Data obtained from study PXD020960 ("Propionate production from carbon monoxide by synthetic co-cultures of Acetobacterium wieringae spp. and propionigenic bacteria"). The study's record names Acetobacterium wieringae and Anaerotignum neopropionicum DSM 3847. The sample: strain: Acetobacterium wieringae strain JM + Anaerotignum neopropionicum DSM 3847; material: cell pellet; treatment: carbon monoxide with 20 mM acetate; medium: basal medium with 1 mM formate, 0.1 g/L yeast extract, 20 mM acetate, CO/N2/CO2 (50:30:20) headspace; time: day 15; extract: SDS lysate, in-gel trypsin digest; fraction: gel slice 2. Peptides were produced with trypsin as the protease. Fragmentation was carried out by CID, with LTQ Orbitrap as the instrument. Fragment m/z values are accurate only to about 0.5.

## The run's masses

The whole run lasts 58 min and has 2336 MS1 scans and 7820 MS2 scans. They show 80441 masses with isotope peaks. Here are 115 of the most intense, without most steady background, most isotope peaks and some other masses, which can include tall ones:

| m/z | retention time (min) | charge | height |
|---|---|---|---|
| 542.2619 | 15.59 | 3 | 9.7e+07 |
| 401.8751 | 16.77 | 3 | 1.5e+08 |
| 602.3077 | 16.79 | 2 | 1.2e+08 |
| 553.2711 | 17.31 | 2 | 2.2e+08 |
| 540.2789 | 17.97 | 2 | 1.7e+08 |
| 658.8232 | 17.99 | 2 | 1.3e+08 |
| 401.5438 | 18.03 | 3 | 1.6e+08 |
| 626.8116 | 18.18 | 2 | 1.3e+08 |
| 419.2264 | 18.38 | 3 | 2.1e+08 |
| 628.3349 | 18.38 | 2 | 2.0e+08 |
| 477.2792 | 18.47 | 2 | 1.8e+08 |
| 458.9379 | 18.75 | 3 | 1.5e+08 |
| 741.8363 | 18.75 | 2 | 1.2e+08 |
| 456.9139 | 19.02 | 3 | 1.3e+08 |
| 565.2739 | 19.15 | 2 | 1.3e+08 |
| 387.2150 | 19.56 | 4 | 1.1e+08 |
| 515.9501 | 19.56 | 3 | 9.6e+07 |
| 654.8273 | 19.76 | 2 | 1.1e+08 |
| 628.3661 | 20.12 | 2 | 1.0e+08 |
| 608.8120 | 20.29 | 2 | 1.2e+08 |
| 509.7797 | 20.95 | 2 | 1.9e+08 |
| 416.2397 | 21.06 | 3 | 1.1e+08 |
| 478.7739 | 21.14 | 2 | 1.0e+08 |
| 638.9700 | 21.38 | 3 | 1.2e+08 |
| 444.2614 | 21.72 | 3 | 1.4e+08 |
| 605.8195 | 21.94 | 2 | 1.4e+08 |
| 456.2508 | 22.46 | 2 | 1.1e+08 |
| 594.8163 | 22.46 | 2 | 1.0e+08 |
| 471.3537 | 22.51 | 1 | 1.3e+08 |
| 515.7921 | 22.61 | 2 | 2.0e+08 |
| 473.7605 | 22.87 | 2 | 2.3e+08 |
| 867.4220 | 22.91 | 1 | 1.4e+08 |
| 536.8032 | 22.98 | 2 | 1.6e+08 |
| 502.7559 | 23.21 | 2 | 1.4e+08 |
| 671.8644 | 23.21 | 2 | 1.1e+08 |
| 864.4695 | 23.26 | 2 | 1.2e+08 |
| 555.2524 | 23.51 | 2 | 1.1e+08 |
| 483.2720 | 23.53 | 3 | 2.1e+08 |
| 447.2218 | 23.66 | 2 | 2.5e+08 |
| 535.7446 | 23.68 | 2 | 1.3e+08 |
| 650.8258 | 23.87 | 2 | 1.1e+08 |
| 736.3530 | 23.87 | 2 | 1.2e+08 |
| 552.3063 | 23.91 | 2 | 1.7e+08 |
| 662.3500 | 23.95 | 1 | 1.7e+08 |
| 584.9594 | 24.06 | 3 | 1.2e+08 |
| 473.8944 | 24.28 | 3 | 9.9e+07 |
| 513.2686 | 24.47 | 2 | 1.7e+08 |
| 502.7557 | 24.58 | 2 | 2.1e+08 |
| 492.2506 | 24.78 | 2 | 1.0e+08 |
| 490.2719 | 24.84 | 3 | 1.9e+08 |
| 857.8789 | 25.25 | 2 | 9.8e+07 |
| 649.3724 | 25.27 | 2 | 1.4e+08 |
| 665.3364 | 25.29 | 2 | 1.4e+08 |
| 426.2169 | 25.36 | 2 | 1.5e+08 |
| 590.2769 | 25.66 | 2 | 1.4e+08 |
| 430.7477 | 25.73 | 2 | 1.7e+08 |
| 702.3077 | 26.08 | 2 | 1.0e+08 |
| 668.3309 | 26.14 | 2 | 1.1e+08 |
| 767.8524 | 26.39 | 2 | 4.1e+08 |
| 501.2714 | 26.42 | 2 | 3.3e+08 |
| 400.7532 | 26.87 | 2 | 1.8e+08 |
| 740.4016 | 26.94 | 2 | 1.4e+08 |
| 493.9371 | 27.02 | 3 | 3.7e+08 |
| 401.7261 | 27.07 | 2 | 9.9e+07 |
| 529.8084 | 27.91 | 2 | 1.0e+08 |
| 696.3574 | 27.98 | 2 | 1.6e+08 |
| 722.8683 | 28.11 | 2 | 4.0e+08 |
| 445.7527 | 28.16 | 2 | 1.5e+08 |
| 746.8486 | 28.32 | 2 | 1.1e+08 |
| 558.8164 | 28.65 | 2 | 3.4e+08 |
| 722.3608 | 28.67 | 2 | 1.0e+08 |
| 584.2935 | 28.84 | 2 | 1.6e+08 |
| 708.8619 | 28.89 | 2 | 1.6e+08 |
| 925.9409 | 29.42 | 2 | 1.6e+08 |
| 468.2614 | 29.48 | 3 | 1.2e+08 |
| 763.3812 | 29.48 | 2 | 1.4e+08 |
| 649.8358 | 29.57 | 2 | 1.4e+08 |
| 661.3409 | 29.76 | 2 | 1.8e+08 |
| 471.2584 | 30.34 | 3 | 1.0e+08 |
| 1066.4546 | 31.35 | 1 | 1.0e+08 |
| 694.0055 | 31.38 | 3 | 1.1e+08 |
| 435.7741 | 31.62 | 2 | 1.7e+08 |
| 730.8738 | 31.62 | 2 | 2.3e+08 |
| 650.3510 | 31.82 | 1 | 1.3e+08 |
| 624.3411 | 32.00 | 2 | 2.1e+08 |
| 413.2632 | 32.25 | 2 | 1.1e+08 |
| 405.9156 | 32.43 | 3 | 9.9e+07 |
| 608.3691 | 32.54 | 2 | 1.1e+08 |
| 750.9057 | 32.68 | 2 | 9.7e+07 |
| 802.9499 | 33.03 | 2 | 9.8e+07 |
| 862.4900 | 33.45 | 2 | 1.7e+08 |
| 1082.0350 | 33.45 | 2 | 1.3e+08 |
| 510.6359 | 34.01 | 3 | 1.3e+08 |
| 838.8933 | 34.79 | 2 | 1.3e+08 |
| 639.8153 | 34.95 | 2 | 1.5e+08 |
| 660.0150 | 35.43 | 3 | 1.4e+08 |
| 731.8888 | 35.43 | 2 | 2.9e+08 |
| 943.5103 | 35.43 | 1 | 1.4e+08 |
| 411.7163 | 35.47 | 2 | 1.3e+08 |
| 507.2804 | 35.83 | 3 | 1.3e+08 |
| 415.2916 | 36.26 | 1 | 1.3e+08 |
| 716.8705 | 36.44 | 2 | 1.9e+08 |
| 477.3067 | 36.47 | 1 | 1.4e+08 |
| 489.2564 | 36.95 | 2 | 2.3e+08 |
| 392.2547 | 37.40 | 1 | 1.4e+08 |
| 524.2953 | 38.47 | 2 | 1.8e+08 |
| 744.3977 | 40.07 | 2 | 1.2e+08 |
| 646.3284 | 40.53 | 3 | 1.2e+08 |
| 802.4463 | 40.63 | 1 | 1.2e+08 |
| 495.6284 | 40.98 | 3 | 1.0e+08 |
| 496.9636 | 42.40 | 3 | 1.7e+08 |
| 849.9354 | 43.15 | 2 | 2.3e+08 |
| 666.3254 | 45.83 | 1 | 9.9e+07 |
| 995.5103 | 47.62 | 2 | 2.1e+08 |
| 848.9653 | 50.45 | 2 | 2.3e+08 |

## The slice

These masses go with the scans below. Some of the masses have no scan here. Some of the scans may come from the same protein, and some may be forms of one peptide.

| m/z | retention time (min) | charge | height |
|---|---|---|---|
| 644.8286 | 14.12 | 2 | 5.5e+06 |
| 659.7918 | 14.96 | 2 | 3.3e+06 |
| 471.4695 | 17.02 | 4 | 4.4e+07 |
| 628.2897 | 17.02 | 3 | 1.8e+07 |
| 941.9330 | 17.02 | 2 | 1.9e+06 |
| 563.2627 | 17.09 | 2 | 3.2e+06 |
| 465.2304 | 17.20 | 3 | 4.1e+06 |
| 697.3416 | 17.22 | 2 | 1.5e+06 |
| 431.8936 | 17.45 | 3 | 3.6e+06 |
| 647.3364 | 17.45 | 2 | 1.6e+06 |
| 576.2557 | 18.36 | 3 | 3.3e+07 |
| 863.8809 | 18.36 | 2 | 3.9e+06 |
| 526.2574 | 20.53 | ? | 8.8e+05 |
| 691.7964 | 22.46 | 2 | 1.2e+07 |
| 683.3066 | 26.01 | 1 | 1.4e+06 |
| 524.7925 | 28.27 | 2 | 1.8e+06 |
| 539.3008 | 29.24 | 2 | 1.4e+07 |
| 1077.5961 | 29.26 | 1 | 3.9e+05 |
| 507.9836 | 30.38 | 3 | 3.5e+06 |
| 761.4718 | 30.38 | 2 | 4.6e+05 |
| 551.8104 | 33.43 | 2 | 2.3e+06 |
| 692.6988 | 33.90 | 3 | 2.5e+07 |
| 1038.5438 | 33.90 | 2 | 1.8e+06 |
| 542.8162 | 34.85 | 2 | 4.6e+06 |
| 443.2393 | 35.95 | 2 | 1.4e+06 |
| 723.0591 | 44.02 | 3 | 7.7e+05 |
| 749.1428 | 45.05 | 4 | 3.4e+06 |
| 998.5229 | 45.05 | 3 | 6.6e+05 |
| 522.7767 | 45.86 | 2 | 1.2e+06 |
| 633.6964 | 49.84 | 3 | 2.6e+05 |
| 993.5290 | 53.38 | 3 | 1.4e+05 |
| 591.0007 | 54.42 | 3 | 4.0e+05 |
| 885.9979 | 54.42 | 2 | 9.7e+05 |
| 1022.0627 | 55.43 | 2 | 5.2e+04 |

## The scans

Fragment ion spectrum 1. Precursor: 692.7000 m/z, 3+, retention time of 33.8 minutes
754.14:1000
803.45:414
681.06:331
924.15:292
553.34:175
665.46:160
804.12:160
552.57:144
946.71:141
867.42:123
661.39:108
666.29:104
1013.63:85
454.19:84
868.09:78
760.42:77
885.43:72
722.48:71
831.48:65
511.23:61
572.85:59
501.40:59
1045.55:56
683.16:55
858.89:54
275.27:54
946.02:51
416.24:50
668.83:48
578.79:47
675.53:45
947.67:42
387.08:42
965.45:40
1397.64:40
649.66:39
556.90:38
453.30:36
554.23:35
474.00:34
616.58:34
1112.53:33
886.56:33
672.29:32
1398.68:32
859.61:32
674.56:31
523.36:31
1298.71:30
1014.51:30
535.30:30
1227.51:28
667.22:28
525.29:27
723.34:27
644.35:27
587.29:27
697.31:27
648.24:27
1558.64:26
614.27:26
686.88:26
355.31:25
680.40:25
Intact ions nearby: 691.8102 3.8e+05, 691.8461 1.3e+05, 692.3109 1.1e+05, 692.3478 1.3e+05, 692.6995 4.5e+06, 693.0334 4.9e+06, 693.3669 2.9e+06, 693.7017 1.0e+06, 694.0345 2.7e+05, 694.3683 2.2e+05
Peak labels:
y2	275.27
y4	501.40
y5	661.39
y6	760.42
y7	831.48
y7++	416.24
y9	1045.55
y9++	523.36
y10++	587.29
y11++	668.83
y12++	697.31
y13++	754.14
y14++	803.45
y15++	867.42
y16++	924.15
b4-H2O	453.30
b4-NH3	454.19
b5-NH3	553.34
b6-H2O	665.46
b7-H2O	722.48
b8-H2O	885.43
b9-H2O	1013.63
b10-H2O++	556.90
b12-H2O	1298.71
b5-NH3 M+1	554.23
Suggested sequence: QTLQVLGYQVDAVC[Carbamidomethyl]PEKK [99%]

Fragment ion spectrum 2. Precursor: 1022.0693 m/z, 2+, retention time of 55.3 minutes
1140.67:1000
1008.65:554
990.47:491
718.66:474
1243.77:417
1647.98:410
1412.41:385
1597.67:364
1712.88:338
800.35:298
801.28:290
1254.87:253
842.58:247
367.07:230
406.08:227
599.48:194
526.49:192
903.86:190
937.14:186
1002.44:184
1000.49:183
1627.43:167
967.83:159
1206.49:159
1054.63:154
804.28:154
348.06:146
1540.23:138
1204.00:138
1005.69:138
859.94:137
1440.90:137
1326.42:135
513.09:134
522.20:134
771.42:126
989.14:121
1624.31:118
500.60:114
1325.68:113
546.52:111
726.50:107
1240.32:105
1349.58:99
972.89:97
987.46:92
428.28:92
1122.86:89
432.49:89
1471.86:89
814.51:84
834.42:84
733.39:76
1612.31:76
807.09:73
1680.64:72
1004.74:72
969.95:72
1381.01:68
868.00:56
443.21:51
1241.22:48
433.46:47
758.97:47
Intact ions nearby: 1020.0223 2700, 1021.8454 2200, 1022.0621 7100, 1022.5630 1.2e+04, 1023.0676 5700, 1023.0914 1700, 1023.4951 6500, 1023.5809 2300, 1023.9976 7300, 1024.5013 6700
Peak labels: none made
Suggested sequence: no confident match

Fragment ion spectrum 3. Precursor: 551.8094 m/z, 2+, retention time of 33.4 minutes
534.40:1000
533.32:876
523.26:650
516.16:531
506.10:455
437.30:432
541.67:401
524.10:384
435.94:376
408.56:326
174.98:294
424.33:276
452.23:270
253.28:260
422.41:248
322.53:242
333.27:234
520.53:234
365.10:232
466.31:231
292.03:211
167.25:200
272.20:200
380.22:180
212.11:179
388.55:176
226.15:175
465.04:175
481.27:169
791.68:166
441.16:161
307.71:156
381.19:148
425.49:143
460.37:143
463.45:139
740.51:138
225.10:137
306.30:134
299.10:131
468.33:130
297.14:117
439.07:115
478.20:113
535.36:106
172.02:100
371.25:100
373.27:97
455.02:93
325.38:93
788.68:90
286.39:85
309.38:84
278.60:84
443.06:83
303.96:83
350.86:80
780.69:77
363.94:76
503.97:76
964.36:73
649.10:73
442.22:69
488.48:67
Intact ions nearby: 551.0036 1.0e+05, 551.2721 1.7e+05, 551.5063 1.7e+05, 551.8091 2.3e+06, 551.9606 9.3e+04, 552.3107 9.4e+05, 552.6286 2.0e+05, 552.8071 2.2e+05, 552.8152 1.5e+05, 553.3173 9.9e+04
Peak labels: none made
Suggested sequence: unidentified

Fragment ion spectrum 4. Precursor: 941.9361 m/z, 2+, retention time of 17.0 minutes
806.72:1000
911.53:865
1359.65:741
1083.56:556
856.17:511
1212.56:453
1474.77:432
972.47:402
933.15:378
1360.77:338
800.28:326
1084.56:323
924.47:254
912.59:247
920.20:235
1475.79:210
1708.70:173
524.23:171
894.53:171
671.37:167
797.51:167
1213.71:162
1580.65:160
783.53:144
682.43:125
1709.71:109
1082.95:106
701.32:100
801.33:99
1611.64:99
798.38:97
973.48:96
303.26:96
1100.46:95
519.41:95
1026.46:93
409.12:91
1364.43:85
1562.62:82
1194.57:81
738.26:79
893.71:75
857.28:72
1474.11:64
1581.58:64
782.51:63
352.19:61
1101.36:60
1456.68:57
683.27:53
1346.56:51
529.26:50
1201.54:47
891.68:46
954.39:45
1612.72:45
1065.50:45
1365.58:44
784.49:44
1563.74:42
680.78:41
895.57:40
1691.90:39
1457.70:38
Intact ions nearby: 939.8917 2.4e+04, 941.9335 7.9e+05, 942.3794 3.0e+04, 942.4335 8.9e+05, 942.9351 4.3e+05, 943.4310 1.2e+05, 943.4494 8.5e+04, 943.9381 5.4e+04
Peak labels:
y2	303.26
y4	519.41
y5	682.43
y6	783.53
y7	911.53
y8	1026.46
y9	1083.56
y10	1212.56
y11	1359.65
y12	1474.77
y13	1611.64
y13++	806.72
y14++	856.17
y15++	891.68
b4	409.12
b5	524.23
b6	671.37
b7	800.28
b9	972.47
b10	1100.46
b11	1201.54
b14	1580.65
b15	1708.70
y7-NH3	894.53
y9-H2O	1065.50
y10-H2O	1194.57
y12-H2O	1456.68
y13-H2O++	797.51
b7-H2O	782.51
b9-H2O	954.39
b12-H2O	1346.56
b14-H2O	1562.62
b15-NH3	1691.90
p-H2O++	933.15
y5 M+1	683.27
y6 M+1	784.49
b7 M+1	801.33
y7-NH3 M+1	895.57
y7 M+1	912.59
b9 M+1	973.48
y9 M+1	1084.56
b10 M+1	1101.36
y10 M+1	1213.71
y11 M+1	1360.77
y12 M+1	1475.79
b14 M+1	1581.58
y13 M+1	1612.72
b15 M+1	1709.71
Suggested sequence: TAVHDFEGDQTYSEKR [99%]

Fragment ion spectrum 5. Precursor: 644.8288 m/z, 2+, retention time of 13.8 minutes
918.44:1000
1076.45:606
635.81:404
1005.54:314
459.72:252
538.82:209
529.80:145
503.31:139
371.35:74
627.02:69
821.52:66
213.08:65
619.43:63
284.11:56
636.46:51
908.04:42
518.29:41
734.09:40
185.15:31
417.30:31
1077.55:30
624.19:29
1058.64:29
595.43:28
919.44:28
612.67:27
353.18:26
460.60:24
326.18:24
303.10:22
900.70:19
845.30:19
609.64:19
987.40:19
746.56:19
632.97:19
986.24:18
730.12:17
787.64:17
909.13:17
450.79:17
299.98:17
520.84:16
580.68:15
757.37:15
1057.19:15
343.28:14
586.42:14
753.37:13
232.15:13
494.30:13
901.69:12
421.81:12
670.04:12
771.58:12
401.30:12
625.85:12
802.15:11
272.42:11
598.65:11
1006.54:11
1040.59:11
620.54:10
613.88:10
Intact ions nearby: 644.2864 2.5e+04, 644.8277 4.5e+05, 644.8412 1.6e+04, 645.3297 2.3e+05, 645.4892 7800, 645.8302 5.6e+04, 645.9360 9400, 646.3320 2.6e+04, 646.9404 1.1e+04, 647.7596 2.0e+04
Peak labels:
y3	303.10
y4	417.30
y5	518.29
y6	619.43
y8	821.52
y9	918.44
y9++	459.72
y10	1005.54
y10++	503.31
y11	1076.45
y11++	538.82
y12++	595.43
b2	213.08
b3	284.11
b4	371.35
y11-H2O	1058.64
y11-H2O++	529.80
b4-H2O	353.18
a2	185.15
p-H2O++	635.81
y6 M+1	620.54
y9 M+1	919.44
y10 M+1	1006.54
y11 M+1	1077.55
Suggested sequence: VIASPSDTTNAGR [99%]

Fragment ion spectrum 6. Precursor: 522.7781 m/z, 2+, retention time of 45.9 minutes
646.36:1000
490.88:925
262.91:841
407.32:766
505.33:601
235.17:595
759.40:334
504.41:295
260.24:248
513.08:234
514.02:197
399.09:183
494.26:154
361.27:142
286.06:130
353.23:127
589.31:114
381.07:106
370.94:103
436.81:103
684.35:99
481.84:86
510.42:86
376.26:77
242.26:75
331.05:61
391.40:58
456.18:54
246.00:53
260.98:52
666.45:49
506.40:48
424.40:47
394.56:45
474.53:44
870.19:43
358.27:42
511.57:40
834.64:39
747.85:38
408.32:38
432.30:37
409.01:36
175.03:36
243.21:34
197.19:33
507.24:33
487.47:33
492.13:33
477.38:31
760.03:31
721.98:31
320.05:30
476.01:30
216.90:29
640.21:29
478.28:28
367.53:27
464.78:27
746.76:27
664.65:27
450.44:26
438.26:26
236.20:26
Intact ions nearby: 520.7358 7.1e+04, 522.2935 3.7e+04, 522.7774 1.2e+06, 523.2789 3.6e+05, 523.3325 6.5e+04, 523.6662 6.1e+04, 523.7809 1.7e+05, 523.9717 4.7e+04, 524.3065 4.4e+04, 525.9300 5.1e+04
Peak labels:
y1	175.03
y2	361.27
y4	589.31
y5	646.36
y6	759.40
y7++	436.81
y8++	494.26
b3	286.06
b4	399.09
b7	684.35
b5-H2O	438.26
Suggested sequence: GDLLGDLWR [99%]

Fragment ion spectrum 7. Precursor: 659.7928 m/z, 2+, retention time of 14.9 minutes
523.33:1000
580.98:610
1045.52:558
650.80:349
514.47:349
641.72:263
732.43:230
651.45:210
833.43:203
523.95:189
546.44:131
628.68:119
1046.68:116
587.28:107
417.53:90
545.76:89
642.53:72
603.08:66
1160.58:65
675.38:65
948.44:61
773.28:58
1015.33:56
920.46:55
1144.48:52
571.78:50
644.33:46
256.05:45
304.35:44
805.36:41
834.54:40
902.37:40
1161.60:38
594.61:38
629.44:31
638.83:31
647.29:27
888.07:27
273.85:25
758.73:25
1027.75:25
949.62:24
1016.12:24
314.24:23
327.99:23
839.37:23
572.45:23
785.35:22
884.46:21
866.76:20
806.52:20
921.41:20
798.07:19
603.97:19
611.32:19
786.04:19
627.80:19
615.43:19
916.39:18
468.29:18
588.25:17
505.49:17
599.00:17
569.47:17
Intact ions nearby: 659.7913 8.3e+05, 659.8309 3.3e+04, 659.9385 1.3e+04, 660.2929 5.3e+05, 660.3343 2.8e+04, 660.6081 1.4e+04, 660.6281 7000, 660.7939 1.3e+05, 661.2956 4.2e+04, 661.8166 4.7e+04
Peak labels:
y2	304.35
y4	546.44
y5	675.38
y6	732.43
y7	833.43
y7++	417.53
y8	948.44
y9	1045.52
y9++	523.33
y10	1160.58
y10++	580.98
b6	587.28
b7	644.33
b8	773.28
b9	902.37
b10	1015.33
b11	1144.48
y9-H2O++	514.47
b3-H2O	256.05
b9-H2O	884.46
p-H2O++	650.80
b6 M+1	588.25
y7 M+1	834.54
y8 M+1	949.62
y9 M+1	1046.68
y10 M+1	1161.60
Suggested sequence: GTDPDTGEEIER [99%]

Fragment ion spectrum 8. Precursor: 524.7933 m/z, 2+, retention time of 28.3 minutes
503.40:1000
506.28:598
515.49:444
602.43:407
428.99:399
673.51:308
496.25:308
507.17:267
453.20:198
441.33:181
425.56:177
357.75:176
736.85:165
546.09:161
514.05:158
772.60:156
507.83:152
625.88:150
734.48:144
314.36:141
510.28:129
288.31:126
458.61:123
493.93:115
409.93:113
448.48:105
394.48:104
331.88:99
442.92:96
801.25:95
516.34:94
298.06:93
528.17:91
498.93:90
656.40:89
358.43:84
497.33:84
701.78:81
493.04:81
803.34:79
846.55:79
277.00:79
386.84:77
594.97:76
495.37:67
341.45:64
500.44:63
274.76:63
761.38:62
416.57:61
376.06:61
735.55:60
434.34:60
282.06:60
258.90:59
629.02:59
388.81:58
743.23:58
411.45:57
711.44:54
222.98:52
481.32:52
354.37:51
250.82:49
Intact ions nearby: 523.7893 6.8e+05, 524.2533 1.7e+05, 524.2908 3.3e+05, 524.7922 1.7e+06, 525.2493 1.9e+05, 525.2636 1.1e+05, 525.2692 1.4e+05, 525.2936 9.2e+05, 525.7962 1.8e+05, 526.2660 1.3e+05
Peak labels:
y2	288.31
y4	503.40
y5	602.43
y6	673.51
y7	772.60
y7++	386.84
b7	761.38
a8	846.55
p-H2O++	515.49
Suggested sequence: EFVAVSQLR [99%]

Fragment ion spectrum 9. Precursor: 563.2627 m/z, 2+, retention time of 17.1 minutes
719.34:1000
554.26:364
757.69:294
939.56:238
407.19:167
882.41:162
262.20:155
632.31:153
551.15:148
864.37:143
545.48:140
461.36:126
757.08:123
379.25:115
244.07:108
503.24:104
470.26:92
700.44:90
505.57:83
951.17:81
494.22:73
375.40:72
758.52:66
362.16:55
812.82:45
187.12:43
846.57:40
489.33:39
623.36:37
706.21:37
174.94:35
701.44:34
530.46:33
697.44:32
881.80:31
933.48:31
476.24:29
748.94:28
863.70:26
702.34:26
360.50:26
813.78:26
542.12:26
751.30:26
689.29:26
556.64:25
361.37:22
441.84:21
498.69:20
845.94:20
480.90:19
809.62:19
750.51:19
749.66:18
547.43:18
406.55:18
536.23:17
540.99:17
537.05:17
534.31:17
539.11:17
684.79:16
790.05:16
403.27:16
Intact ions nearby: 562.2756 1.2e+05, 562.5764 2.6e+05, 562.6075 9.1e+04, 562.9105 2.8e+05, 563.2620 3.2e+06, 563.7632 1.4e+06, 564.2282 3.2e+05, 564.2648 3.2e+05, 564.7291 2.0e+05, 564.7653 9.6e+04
Peak labels:
y2	262.20
y4	503.24
y5	632.31
y6	719.34
y7	882.41
y7++	441.84
y8	939.56
y8++	470.26
b2	187.12
b3	244.07
b4	407.19
b5	494.22
b6	623.36
b7	751.30
b8	864.37
y8-H2O++	461.36
b5-H2O	476.24
b9-H2O	933.48
a4	379.25
p-H2O++	554.26
Suggested sequence: DAGYSEQLSR [99%]

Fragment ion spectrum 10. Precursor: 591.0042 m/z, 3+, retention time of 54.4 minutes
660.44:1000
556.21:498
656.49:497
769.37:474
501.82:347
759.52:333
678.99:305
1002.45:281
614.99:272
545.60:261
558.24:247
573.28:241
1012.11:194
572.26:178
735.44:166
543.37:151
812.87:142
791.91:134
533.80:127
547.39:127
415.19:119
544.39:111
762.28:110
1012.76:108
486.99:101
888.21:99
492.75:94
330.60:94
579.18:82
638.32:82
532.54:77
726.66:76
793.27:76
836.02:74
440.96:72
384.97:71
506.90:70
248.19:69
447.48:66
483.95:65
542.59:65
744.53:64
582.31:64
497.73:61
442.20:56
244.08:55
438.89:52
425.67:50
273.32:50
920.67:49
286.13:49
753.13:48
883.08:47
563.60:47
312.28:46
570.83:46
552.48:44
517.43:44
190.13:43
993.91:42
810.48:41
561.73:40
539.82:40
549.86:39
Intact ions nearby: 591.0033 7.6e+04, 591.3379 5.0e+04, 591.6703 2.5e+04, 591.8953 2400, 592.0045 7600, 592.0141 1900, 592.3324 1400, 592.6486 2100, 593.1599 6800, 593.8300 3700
Peak labels:
y2	248.19
y5	545.60
y5++	273.32
y6	660.44
y7	759.52
y9	1002.45
y9++	501.82
y10++	558.24
y11++	614.99
y12++	678.99
y13++	735.44
y14++	791.91
b4	415.19
b5	543.37
b6	656.49
b7	769.37
b9	1012.76
b9++	506.90
b10++	556.21
b15++	812.87
b6-H2O	638.32
b10-H2O++	547.39
Suggested sequence: STIIQLINEVDPSLTK [99%]

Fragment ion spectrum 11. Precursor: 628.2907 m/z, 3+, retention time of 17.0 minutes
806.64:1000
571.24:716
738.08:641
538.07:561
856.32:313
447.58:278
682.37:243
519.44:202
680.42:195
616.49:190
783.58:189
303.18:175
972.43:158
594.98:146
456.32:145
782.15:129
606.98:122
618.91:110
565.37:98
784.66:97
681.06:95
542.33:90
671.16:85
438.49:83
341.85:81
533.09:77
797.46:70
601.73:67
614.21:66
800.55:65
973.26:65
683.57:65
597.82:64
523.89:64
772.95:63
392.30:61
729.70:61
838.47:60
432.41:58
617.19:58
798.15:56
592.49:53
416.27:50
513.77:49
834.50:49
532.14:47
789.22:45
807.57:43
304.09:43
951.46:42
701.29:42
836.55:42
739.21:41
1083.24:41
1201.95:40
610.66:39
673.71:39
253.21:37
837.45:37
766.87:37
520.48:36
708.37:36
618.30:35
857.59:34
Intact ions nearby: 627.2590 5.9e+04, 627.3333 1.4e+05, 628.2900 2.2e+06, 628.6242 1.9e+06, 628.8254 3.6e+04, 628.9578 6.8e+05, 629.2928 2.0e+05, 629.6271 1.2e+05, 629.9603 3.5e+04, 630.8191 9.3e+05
Same neutral mass as scan 4, in a different charge state and at about the same time. Shared peaks include that scan's b7, b9, y2, y4, y5, y6, y13++ and y14++.
Peak labels:
y2	303.18
y3	432.41
y4	519.44
y5	682.37
y5++	341.85
y6	783.58
y7++	456.32
y8++	513.77
y10++	606.98
y11++	680.42
y12++	738.08
y13++	806.64
y13+++	538.07
y14++	856.32
y14+++	571.24
y15+++	594.98
b6	671.16
b7	800.55
b8	857.59
b9	972.43
y4 M+1	520.48
y6 M+1	784.66
b9 M+1	973.26
Suggested sequence: TAVHDFEGDQTYSEKR [99%]

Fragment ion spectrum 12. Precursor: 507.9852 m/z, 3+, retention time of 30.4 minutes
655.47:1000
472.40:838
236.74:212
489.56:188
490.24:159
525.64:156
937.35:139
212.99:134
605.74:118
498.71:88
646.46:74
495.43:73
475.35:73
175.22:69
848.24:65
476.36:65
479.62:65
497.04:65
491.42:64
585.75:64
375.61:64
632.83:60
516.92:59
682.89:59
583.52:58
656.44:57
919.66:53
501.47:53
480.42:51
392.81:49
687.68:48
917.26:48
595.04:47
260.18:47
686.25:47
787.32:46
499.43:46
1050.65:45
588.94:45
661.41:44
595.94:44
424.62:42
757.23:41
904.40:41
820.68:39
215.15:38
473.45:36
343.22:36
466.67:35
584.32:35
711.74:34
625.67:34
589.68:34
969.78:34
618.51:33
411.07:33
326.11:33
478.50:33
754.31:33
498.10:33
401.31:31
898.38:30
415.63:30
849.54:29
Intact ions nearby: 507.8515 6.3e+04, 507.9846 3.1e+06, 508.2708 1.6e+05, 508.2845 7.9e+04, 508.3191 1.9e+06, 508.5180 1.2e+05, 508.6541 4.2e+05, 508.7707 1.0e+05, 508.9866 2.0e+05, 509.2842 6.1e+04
Peak labels:
y1	175.22
y4	472.40
y4++	236.74
y11++	605.74
y12++	655.47
b10	1050.65
b2 or b4++	212.99
a5 or b10++	525.64
y4 M+1	473.45
Suggested sequence: VLVLKPDATLPVTR [99%]

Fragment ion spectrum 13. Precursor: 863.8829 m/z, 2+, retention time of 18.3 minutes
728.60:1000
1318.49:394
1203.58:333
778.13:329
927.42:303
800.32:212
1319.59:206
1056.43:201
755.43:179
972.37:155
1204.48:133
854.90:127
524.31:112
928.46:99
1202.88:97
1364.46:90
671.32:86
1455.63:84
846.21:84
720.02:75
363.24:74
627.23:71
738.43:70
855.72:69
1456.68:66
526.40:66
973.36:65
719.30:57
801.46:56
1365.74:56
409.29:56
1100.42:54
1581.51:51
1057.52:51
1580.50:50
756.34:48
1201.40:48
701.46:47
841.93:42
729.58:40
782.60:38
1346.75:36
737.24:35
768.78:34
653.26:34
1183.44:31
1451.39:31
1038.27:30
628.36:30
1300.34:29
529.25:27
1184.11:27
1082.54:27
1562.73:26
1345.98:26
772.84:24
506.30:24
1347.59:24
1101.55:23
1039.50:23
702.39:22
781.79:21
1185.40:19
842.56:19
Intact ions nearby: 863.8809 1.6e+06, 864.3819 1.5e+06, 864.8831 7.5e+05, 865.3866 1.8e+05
Relative to scan 11, this peptide measures about 156.10 Da lighter. The peaks in common include that scan's b6, b7 and b9. Shifted by that mass, divided by the ion's charge: that scan's y4 to 363.24 (y3 here), y5 to 526.40 (y4 here), y6 to 627.23 (y5 here), y13++ to 728.60 (y12++ here), y14++ to 778.13 (y13++ here).
Peak labels:
y3	363.24
y4	526.40
y5	627.23
y6	755.43
y8	927.42
y9	1056.43
y10	1203.58
y11	1318.49
y12	1455.63
y12++	728.60
y13++	778.13
b4	409.29
b5	524.31
b6	671.32
b7	800.32
b9	972.37
b10	1100.42
b11	1201.40
b12	1364.46
y6-NH3	738.43
y10-H2O	1185.40
b5-H2O	506.30
b6-H2O	653.26
b10-H2O	1082.54
b11-H2O	1183.44
b14-H2O	1562.73
p-H2O++	854.90
y5 M+1	628.36
y6 M+1	756.34
b7 M+1	801.46
y8 M+1	928.46
b9 M+1	973.36
y9 M+1	1057.52
b10 M+1	1101.55
y10 M+1	1204.48
y11 M+1	1319.59
y12 M+1	1456.68
Suggested sequence: TAVHDFEGDQTYSEK [99%]

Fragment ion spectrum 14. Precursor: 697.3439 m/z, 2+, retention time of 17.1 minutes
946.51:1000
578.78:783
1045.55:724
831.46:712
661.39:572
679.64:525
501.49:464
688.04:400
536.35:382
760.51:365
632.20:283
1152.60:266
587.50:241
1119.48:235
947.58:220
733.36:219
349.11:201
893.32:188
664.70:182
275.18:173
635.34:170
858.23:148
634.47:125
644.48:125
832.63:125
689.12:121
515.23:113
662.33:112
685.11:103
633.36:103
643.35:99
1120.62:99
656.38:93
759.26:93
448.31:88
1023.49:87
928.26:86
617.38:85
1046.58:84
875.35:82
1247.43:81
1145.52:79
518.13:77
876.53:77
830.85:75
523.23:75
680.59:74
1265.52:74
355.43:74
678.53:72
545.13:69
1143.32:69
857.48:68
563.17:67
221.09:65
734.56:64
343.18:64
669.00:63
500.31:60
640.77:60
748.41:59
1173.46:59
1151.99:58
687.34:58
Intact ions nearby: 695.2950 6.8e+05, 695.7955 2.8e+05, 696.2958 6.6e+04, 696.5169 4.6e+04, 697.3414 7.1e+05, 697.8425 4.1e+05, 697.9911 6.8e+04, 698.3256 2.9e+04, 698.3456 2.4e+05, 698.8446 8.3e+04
Compared with scan 1, this peptide measures about 682.40 Da lighter. Shared peaks include that scan's y4, y5, y6, y7, y9, y9++, y10++ and y11++.
Peak labels:
y2	275.18
y4	501.49
y5	661.39
y6	760.51
y7	831.46
y8	946.51
y9	1045.55
y9++	523.23
y10	1173.46
y10++	587.50
y11++	669.00
b2	221.09
b3	349.11
b4	448.31
b5	563.17
b7	733.36
b8	893.32
b10	1119.48
y5-H2O	643.35
b5-H2O	545.13
b8-H2O	875.35
p-H2O++	688.04
y5 M+1	662.33
y7 M+1	832.63
y8 M+1	947.58
y9 M+1	1046.58
b10 M+1	1120.62
Suggested sequence: GYQVDAVC[Carbamidomethyl]PEKK [99%]

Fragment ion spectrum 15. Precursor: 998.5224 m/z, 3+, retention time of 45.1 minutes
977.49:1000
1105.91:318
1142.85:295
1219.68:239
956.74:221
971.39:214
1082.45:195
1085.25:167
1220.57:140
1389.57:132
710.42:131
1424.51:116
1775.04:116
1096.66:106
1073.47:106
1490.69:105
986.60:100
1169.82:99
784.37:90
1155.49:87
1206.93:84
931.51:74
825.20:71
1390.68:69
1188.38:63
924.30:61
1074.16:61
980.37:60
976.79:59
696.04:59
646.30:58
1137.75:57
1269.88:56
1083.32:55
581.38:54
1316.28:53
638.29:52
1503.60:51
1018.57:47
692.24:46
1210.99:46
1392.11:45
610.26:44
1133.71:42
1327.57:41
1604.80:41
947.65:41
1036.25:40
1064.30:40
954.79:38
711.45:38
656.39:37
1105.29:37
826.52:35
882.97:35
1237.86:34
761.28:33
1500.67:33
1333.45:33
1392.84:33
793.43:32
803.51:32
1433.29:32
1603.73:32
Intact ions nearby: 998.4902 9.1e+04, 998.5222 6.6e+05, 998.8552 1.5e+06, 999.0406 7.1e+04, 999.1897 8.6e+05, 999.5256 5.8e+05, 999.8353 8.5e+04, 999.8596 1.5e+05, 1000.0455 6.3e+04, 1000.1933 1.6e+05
Peak labels:
y5	581.38
y6	710.42
y7	825.20
y8	924.30
y10	1082.45
y11	1219.68
y11++	610.26
y13	1389.57
y14	1490.69
y15	1603.73
y21++	1105.91
y22++	1169.82
y24++	1269.88
b7	656.39
b8	784.37
b13++	646.30
b14++	696.04
b16	1604.80
b18	1775.04
b19++	956.74
b22++	1085.25
b23++	1142.85
b24++	1206.93
b26++	1316.28
b28++	1424.51
y6-H2O	692.24
y21-H2O++	1096.66
b11-H2O	1073.47
b10-NH3 or y9-H2O	977.49
y6 M+1	711.45
y10 M+1	1083.32
Suggested sequence: LGIGDVTKPLPEAVITGLHSAVDEM[Oxidation]ASEK [99%]

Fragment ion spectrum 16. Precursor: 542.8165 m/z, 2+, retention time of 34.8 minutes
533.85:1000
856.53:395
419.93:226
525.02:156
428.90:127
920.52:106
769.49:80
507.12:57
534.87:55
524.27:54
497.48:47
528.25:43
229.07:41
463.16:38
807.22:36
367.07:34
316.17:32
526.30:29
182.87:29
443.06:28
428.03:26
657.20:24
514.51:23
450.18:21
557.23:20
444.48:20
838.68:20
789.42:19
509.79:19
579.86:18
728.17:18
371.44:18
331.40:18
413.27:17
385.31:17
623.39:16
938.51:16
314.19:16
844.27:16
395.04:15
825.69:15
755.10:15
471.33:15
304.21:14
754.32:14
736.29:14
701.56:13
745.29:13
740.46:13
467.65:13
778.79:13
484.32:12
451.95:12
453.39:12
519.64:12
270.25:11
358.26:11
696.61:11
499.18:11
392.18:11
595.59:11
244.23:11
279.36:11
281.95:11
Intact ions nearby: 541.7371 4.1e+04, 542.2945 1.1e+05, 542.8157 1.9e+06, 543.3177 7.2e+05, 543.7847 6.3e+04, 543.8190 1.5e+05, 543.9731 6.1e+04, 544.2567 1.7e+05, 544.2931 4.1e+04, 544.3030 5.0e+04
Peak labels:
y7	769.49
y8	856.53
y8++	428.90
b2	229.07
b3	316.17
b5	528.25
y8-H2O++	419.93
b9-H2O	920.52
p-H2O++	533.85
Suggested sequence: LDSPDILAIK [99%]

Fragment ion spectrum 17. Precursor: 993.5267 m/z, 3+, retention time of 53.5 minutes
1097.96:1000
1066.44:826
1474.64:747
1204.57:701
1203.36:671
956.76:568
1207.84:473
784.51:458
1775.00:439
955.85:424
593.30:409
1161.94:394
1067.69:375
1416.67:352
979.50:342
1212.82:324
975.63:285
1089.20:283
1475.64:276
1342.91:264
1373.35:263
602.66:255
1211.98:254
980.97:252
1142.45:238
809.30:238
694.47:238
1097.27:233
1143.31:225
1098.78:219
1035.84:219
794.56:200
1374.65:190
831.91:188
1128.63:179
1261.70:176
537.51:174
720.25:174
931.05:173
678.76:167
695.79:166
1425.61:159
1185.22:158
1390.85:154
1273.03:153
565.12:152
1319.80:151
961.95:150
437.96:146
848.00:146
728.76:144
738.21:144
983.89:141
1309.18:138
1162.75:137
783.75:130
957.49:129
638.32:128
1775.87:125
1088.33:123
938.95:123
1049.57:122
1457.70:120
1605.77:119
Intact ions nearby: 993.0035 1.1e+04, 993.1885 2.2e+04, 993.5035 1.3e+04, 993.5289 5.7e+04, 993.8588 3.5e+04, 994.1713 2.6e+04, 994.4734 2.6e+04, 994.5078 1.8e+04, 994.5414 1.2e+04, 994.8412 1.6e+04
Peak labels:
y5	565.12
y6	694.47
y7	809.30
y9	979.50
y10	1066.44
y11	1203.36
y14	1474.64
y14++	738.21
y21++	1097.96
y22++	1161.94
y23++	1211.98
y24++	1261.70
y28+++	955.85
b8	784.51
b14	1390.85
b14++	695.79
b17++	831.91
b18	1775.00
b19++	956.76
b21++	1035.84
b23++	1142.45
b25++	1273.03
b28++	1416.67
b27-H2O++	1342.91
b7-H2O or b19+++	638.32
y14 M+1	1475.64
b18 M+1	1775.87
Suggested sequence: LGIGDVTKPLPEAVITGLHSAVDEMASEK with an M+1 precursor [99%]

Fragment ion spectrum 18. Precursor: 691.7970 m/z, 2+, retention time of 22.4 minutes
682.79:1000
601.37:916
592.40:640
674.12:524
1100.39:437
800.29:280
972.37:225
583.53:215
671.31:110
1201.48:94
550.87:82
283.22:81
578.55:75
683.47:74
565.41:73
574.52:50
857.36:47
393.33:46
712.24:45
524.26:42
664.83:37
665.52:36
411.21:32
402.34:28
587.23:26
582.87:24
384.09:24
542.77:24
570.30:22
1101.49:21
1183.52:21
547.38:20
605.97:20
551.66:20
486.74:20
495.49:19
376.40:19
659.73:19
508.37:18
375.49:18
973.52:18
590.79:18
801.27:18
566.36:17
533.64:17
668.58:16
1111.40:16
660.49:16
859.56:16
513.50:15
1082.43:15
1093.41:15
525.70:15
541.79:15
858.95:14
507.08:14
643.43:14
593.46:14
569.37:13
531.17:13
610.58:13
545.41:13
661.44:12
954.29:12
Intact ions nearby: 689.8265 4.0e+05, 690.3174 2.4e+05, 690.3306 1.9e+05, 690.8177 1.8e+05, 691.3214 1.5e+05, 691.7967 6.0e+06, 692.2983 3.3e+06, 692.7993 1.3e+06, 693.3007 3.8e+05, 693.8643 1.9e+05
Relative to scan 13, this peptide measures about 344.17 Da lighter. The peaks in common include scan 13's b5, b6, b7, b9, b10 and b11. Shifted by that mass, divided by the ion's charge: that scan's y5 to 283.22 (y2 here), y6 to 411.21 (y3 here), y9 to 712.24 (y6 here), y13++ to 605.97 (y10++ here).
Peak labels:
y2	283.22
y3	411.21
y6	712.24
y10++	605.97
b5	524.26
b6	671.31
b7	800.29
b8	857.36
b9	972.37
b10	1100.39
b10++	550.87
b11	1201.48
b11++	601.37
y9-H2O++	547.38
b11-H2O	1183.52
b11-H2O++	592.40
p-H2O++	682.79
b7 M+1	801.27
b9 M+1	973.52
b10 M+1	1101.49
Suggested sequence: TAVHDFEGDQTY [99%]

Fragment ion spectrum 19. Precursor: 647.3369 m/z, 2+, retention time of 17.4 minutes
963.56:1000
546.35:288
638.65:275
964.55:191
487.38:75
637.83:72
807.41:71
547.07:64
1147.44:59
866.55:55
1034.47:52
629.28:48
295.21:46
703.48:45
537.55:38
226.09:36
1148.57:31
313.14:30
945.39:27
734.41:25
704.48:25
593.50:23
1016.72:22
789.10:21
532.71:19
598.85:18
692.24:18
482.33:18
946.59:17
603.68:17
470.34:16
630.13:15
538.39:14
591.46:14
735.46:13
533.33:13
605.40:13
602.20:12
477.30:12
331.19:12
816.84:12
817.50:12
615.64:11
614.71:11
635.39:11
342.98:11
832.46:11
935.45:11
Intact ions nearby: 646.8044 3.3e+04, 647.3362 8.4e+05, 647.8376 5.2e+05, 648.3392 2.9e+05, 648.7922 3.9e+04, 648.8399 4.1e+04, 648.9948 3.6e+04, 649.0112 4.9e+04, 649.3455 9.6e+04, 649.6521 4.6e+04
Peak labels:
y4	487.38
y6	703.48
y7	866.55
y8	963.56
y9++	546.35
b7	807.41
b8	935.45
b9	1034.47
y9-H2O++	537.55
b3-H2O	313.14
p-H2O++	638.65
y6 M+1	704.48
y8 M+1	964.55
Suggested sequence: SDKPYTDQVIK [99%]

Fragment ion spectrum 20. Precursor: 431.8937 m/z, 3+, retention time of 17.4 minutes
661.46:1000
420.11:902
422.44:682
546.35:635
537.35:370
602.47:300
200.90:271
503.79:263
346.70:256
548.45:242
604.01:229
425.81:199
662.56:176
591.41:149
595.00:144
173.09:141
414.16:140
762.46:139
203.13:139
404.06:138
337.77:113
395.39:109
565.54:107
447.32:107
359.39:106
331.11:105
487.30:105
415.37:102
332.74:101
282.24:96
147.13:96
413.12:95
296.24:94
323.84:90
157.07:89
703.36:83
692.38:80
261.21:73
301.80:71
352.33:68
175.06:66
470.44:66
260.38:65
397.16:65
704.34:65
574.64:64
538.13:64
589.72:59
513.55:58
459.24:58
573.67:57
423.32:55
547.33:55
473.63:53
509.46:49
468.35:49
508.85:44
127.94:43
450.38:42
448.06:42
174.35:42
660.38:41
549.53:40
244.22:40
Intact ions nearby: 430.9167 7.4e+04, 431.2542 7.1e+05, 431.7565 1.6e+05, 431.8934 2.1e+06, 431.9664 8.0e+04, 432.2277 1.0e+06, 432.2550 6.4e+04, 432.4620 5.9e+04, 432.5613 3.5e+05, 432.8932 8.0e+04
The same neutral mass as scan 19, at another charge and at about the same time. Recurring here: scan 19's y4, y6 and y9++.
Peak labels:
y1	147.13
y2	260.38
y3	359.39
y4	487.30
y5	602.47
y5++	301.80
y6	703.36
y6++	352.33
y9++	546.35
y10++	604.01
b2	203.13
b3	331.11
b5	591.41
b5++	296.24
b6	692.38
b6++	346.70
b8++	468.35
y4-NH3	470.44
y9-H2O++	537.35
b6-H2O++	337.77
b7-H2O++	395.39
b10-H2O++	565.54
Suggested sequence: SDKPYTDQVIK [99%]

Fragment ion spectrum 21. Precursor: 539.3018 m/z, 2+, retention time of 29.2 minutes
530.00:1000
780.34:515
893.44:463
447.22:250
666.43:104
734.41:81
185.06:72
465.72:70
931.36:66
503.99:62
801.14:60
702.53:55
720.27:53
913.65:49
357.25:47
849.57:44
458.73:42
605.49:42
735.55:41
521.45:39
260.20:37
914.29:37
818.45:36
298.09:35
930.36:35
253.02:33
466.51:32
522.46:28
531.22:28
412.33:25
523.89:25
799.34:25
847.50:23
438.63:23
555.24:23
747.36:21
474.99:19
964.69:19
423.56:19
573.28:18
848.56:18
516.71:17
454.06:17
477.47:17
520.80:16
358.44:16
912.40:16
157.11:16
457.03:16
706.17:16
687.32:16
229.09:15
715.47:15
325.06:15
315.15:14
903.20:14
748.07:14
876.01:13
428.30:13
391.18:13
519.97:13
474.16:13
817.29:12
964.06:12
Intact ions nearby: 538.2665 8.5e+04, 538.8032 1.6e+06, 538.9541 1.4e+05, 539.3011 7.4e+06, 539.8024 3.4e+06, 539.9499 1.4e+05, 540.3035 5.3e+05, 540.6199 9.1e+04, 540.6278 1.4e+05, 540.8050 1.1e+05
Peak labels:
y2	260.20
y5	666.43
y6	780.34
y7	893.44
y7++	447.22
y8++	503.99
b2	185.06
b3	298.09
b4	412.33
b7	818.45
b8	931.36
b8-NH3	914.29
p-H2O++	530.00
Suggested sequence: ALINENYLK [99%]

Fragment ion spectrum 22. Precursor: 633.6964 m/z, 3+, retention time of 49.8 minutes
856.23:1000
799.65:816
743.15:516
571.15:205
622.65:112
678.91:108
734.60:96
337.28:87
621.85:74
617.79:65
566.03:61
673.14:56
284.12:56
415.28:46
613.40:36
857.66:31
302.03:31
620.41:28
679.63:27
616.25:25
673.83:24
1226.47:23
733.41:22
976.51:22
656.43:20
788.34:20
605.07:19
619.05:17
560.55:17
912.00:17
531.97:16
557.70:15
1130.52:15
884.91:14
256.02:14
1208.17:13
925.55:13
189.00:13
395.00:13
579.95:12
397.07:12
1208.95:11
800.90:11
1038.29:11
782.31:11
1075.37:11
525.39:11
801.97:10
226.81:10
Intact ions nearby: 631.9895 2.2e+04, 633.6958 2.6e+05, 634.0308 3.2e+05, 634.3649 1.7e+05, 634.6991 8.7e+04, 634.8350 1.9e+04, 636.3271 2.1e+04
Compared with scan 10, this peptide measures about 128.08 Da heavier. Shared peaks include scan 10's b4. Moved by the same mass, divided by the ion's charge: that scan's y5++ to 337.28 (y6++ here), y6 to 788.34 (y7 here), y9 to 1130.52 (y10 here), y9++ to 566.03 (y10++ here), y10++ to 622.65 (y11++ here).
Peak labels:
y6++	337.28
y7	788.34
y10	1130.52
y10++	566.03
y11++	622.65
y12++	678.91
y13++	743.15
y14++	799.65
y15++	856.23
y15+++	571.15
b3	302.03
b4	415.28
b11	1226.47
y11-H2O++	613.40
b3-H2O	284.12
Suggested sequence: STIIQLINEVDPSLTKK [99%]

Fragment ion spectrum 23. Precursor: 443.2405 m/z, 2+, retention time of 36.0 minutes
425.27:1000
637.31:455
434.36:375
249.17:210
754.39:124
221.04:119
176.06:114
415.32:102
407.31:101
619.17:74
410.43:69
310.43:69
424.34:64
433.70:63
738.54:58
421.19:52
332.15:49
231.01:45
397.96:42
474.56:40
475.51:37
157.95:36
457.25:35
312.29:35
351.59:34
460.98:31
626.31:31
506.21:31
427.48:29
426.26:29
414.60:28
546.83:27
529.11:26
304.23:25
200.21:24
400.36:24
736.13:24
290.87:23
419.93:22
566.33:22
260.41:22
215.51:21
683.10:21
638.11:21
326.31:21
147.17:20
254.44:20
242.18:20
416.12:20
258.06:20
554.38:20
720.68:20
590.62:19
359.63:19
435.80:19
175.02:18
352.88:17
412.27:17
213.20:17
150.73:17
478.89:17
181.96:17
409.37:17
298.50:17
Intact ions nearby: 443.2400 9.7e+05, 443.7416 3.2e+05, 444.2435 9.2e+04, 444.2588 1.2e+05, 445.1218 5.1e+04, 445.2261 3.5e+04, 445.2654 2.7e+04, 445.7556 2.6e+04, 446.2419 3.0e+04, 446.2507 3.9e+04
Peak labels:
y3	407.31
y5	637.31
y6	738.54
b2	249.17
b5	626.31
b6	754.39
y2-H2O	242.18
b3-H2O	332.15
a2	221.04
p-H2O++	434.36
y5 M+1	638.11
Suggested sequence: FTTEFKL [98%]

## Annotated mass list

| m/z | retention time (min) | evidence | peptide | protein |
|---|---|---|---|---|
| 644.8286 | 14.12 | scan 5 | VIASPSDTTNAGR | tryptophan synthase (A0A5D0WHX1) |
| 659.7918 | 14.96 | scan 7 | GTDPDTGEEIER | Elongation factor G (A0A136WDM1) |
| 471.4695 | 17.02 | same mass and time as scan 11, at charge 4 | TAVHDFEGDQTYSEKR | yraA |
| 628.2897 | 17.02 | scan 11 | TAVHDFEGDQTYSEKR | yraA |
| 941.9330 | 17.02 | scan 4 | TAVHDFEGDQTYSEKR | yraA |
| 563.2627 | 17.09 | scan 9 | DAGYSEQLSR | AAA family ATPase (A0A5D0WU39) |
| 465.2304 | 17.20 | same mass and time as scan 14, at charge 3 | GYQVDAVC[Carbamidomethyl]PEKK | yraA |
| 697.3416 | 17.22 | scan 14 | GYQVDAVC[Carbamidomethyl]PEKK | yraA |
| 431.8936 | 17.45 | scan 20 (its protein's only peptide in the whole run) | SDKPYTDQVIK | Peptidyl-prolyl cis-trans isomerase (A0A5D0WRC7) (rests on one peptide) |
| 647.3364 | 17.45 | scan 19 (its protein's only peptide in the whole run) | SDKPYTDQVIK | Peptidyl-prolyl cis-trans isomerase (A0A5D0WRC7) (rests on one peptide) |
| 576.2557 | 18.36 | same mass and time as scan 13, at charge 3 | TAVHDFEGDQTYSEK | yraA |
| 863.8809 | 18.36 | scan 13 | TAVHDFEGDQTYSEK | yraA |
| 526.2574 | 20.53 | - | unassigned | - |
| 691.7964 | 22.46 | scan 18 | TAVHDFEGDQTY | yraA |
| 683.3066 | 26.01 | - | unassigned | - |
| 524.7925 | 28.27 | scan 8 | EFVAVSQLR | AAA family ATPase (A0A5D0WU39) |
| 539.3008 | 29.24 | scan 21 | ALINENYLK | dapL |
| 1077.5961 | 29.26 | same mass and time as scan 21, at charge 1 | ALINENYLK | dapL |
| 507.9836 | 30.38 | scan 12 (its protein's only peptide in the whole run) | VLVLKPDATLPVTR | hisZ (rests on one peptide) |
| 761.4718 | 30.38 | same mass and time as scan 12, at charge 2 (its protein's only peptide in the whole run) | VLVLKPDATLPVTR | hisZ (rests on one peptide) |
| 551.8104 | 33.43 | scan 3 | unassigned | - |
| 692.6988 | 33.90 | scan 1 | QTLQVLGYQVDAVC[Carbamidomethyl]PEKK | yraA |
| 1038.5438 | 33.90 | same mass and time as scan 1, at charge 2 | QTLQVLGYQVDAVC[Carbamidomethyl]PEKK | yraA |
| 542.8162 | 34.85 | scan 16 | LDSPDILAIK | AAA family ATPase (A0A5D0WU39) |
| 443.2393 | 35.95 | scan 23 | FTTEFKL | dapL |
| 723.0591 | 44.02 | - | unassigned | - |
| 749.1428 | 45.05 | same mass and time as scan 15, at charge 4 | LGIGDVTKPLPEAVITGLHSAVDEM[Oxidation]ASEK | dapL |
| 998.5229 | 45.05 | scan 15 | LGIGDVTKPLPEAVITGLHSAVDEM[Oxidation]ASEK | dapL |
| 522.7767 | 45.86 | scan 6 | GDLLGDLWR | AAA family ATPase (A0A5D0WU39) |
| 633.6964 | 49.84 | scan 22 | STIIQLINEVDPSLTKK | cimA |
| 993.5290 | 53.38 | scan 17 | LGIGDVTKPLPEAVITGLHSAVDEMASEK with an M+1 precursor | dapL |
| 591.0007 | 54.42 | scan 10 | STIIQLINEVDPSLTK | cimA |
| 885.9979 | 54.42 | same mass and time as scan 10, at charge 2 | STIIQLINEVDPSLTK | cimA |
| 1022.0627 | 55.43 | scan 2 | unassigned | - |

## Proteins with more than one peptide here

- Scans 1, 4, 11, 13, 14 and 18: 5 peptides of Putative cysteine protease YraA (yraA, A0A136WDE8, Anaerotignum neopropionicum). These scans cover residues 23-40 and 47-62 of its 192 residues.
- Scans 6, 8, 9 and 16: 4 peptides of AAA family ATPase (FXB42_03705, A0A5D0WU39, Acetobacterium wieringae). These scans cover residues 156-165, 172-180, 201-210 and 375-383 of its 391 residues.
- Scans 10 and 22: 2 peptides of Citramalate synthase (cimA, A0ABY6HE27, Acetobacterium wieringae). These scans cover residues 337-353 of its 527 residues.
- Scans 15, 17, 21 and 23: 3 peptides of LL-diaminopimelate aminotransferase (dapL, A0A1F2PM16, Acetobacterium wieringae). These scans cover residues 2-10, 39-67 and 405-411 of its 411 residues.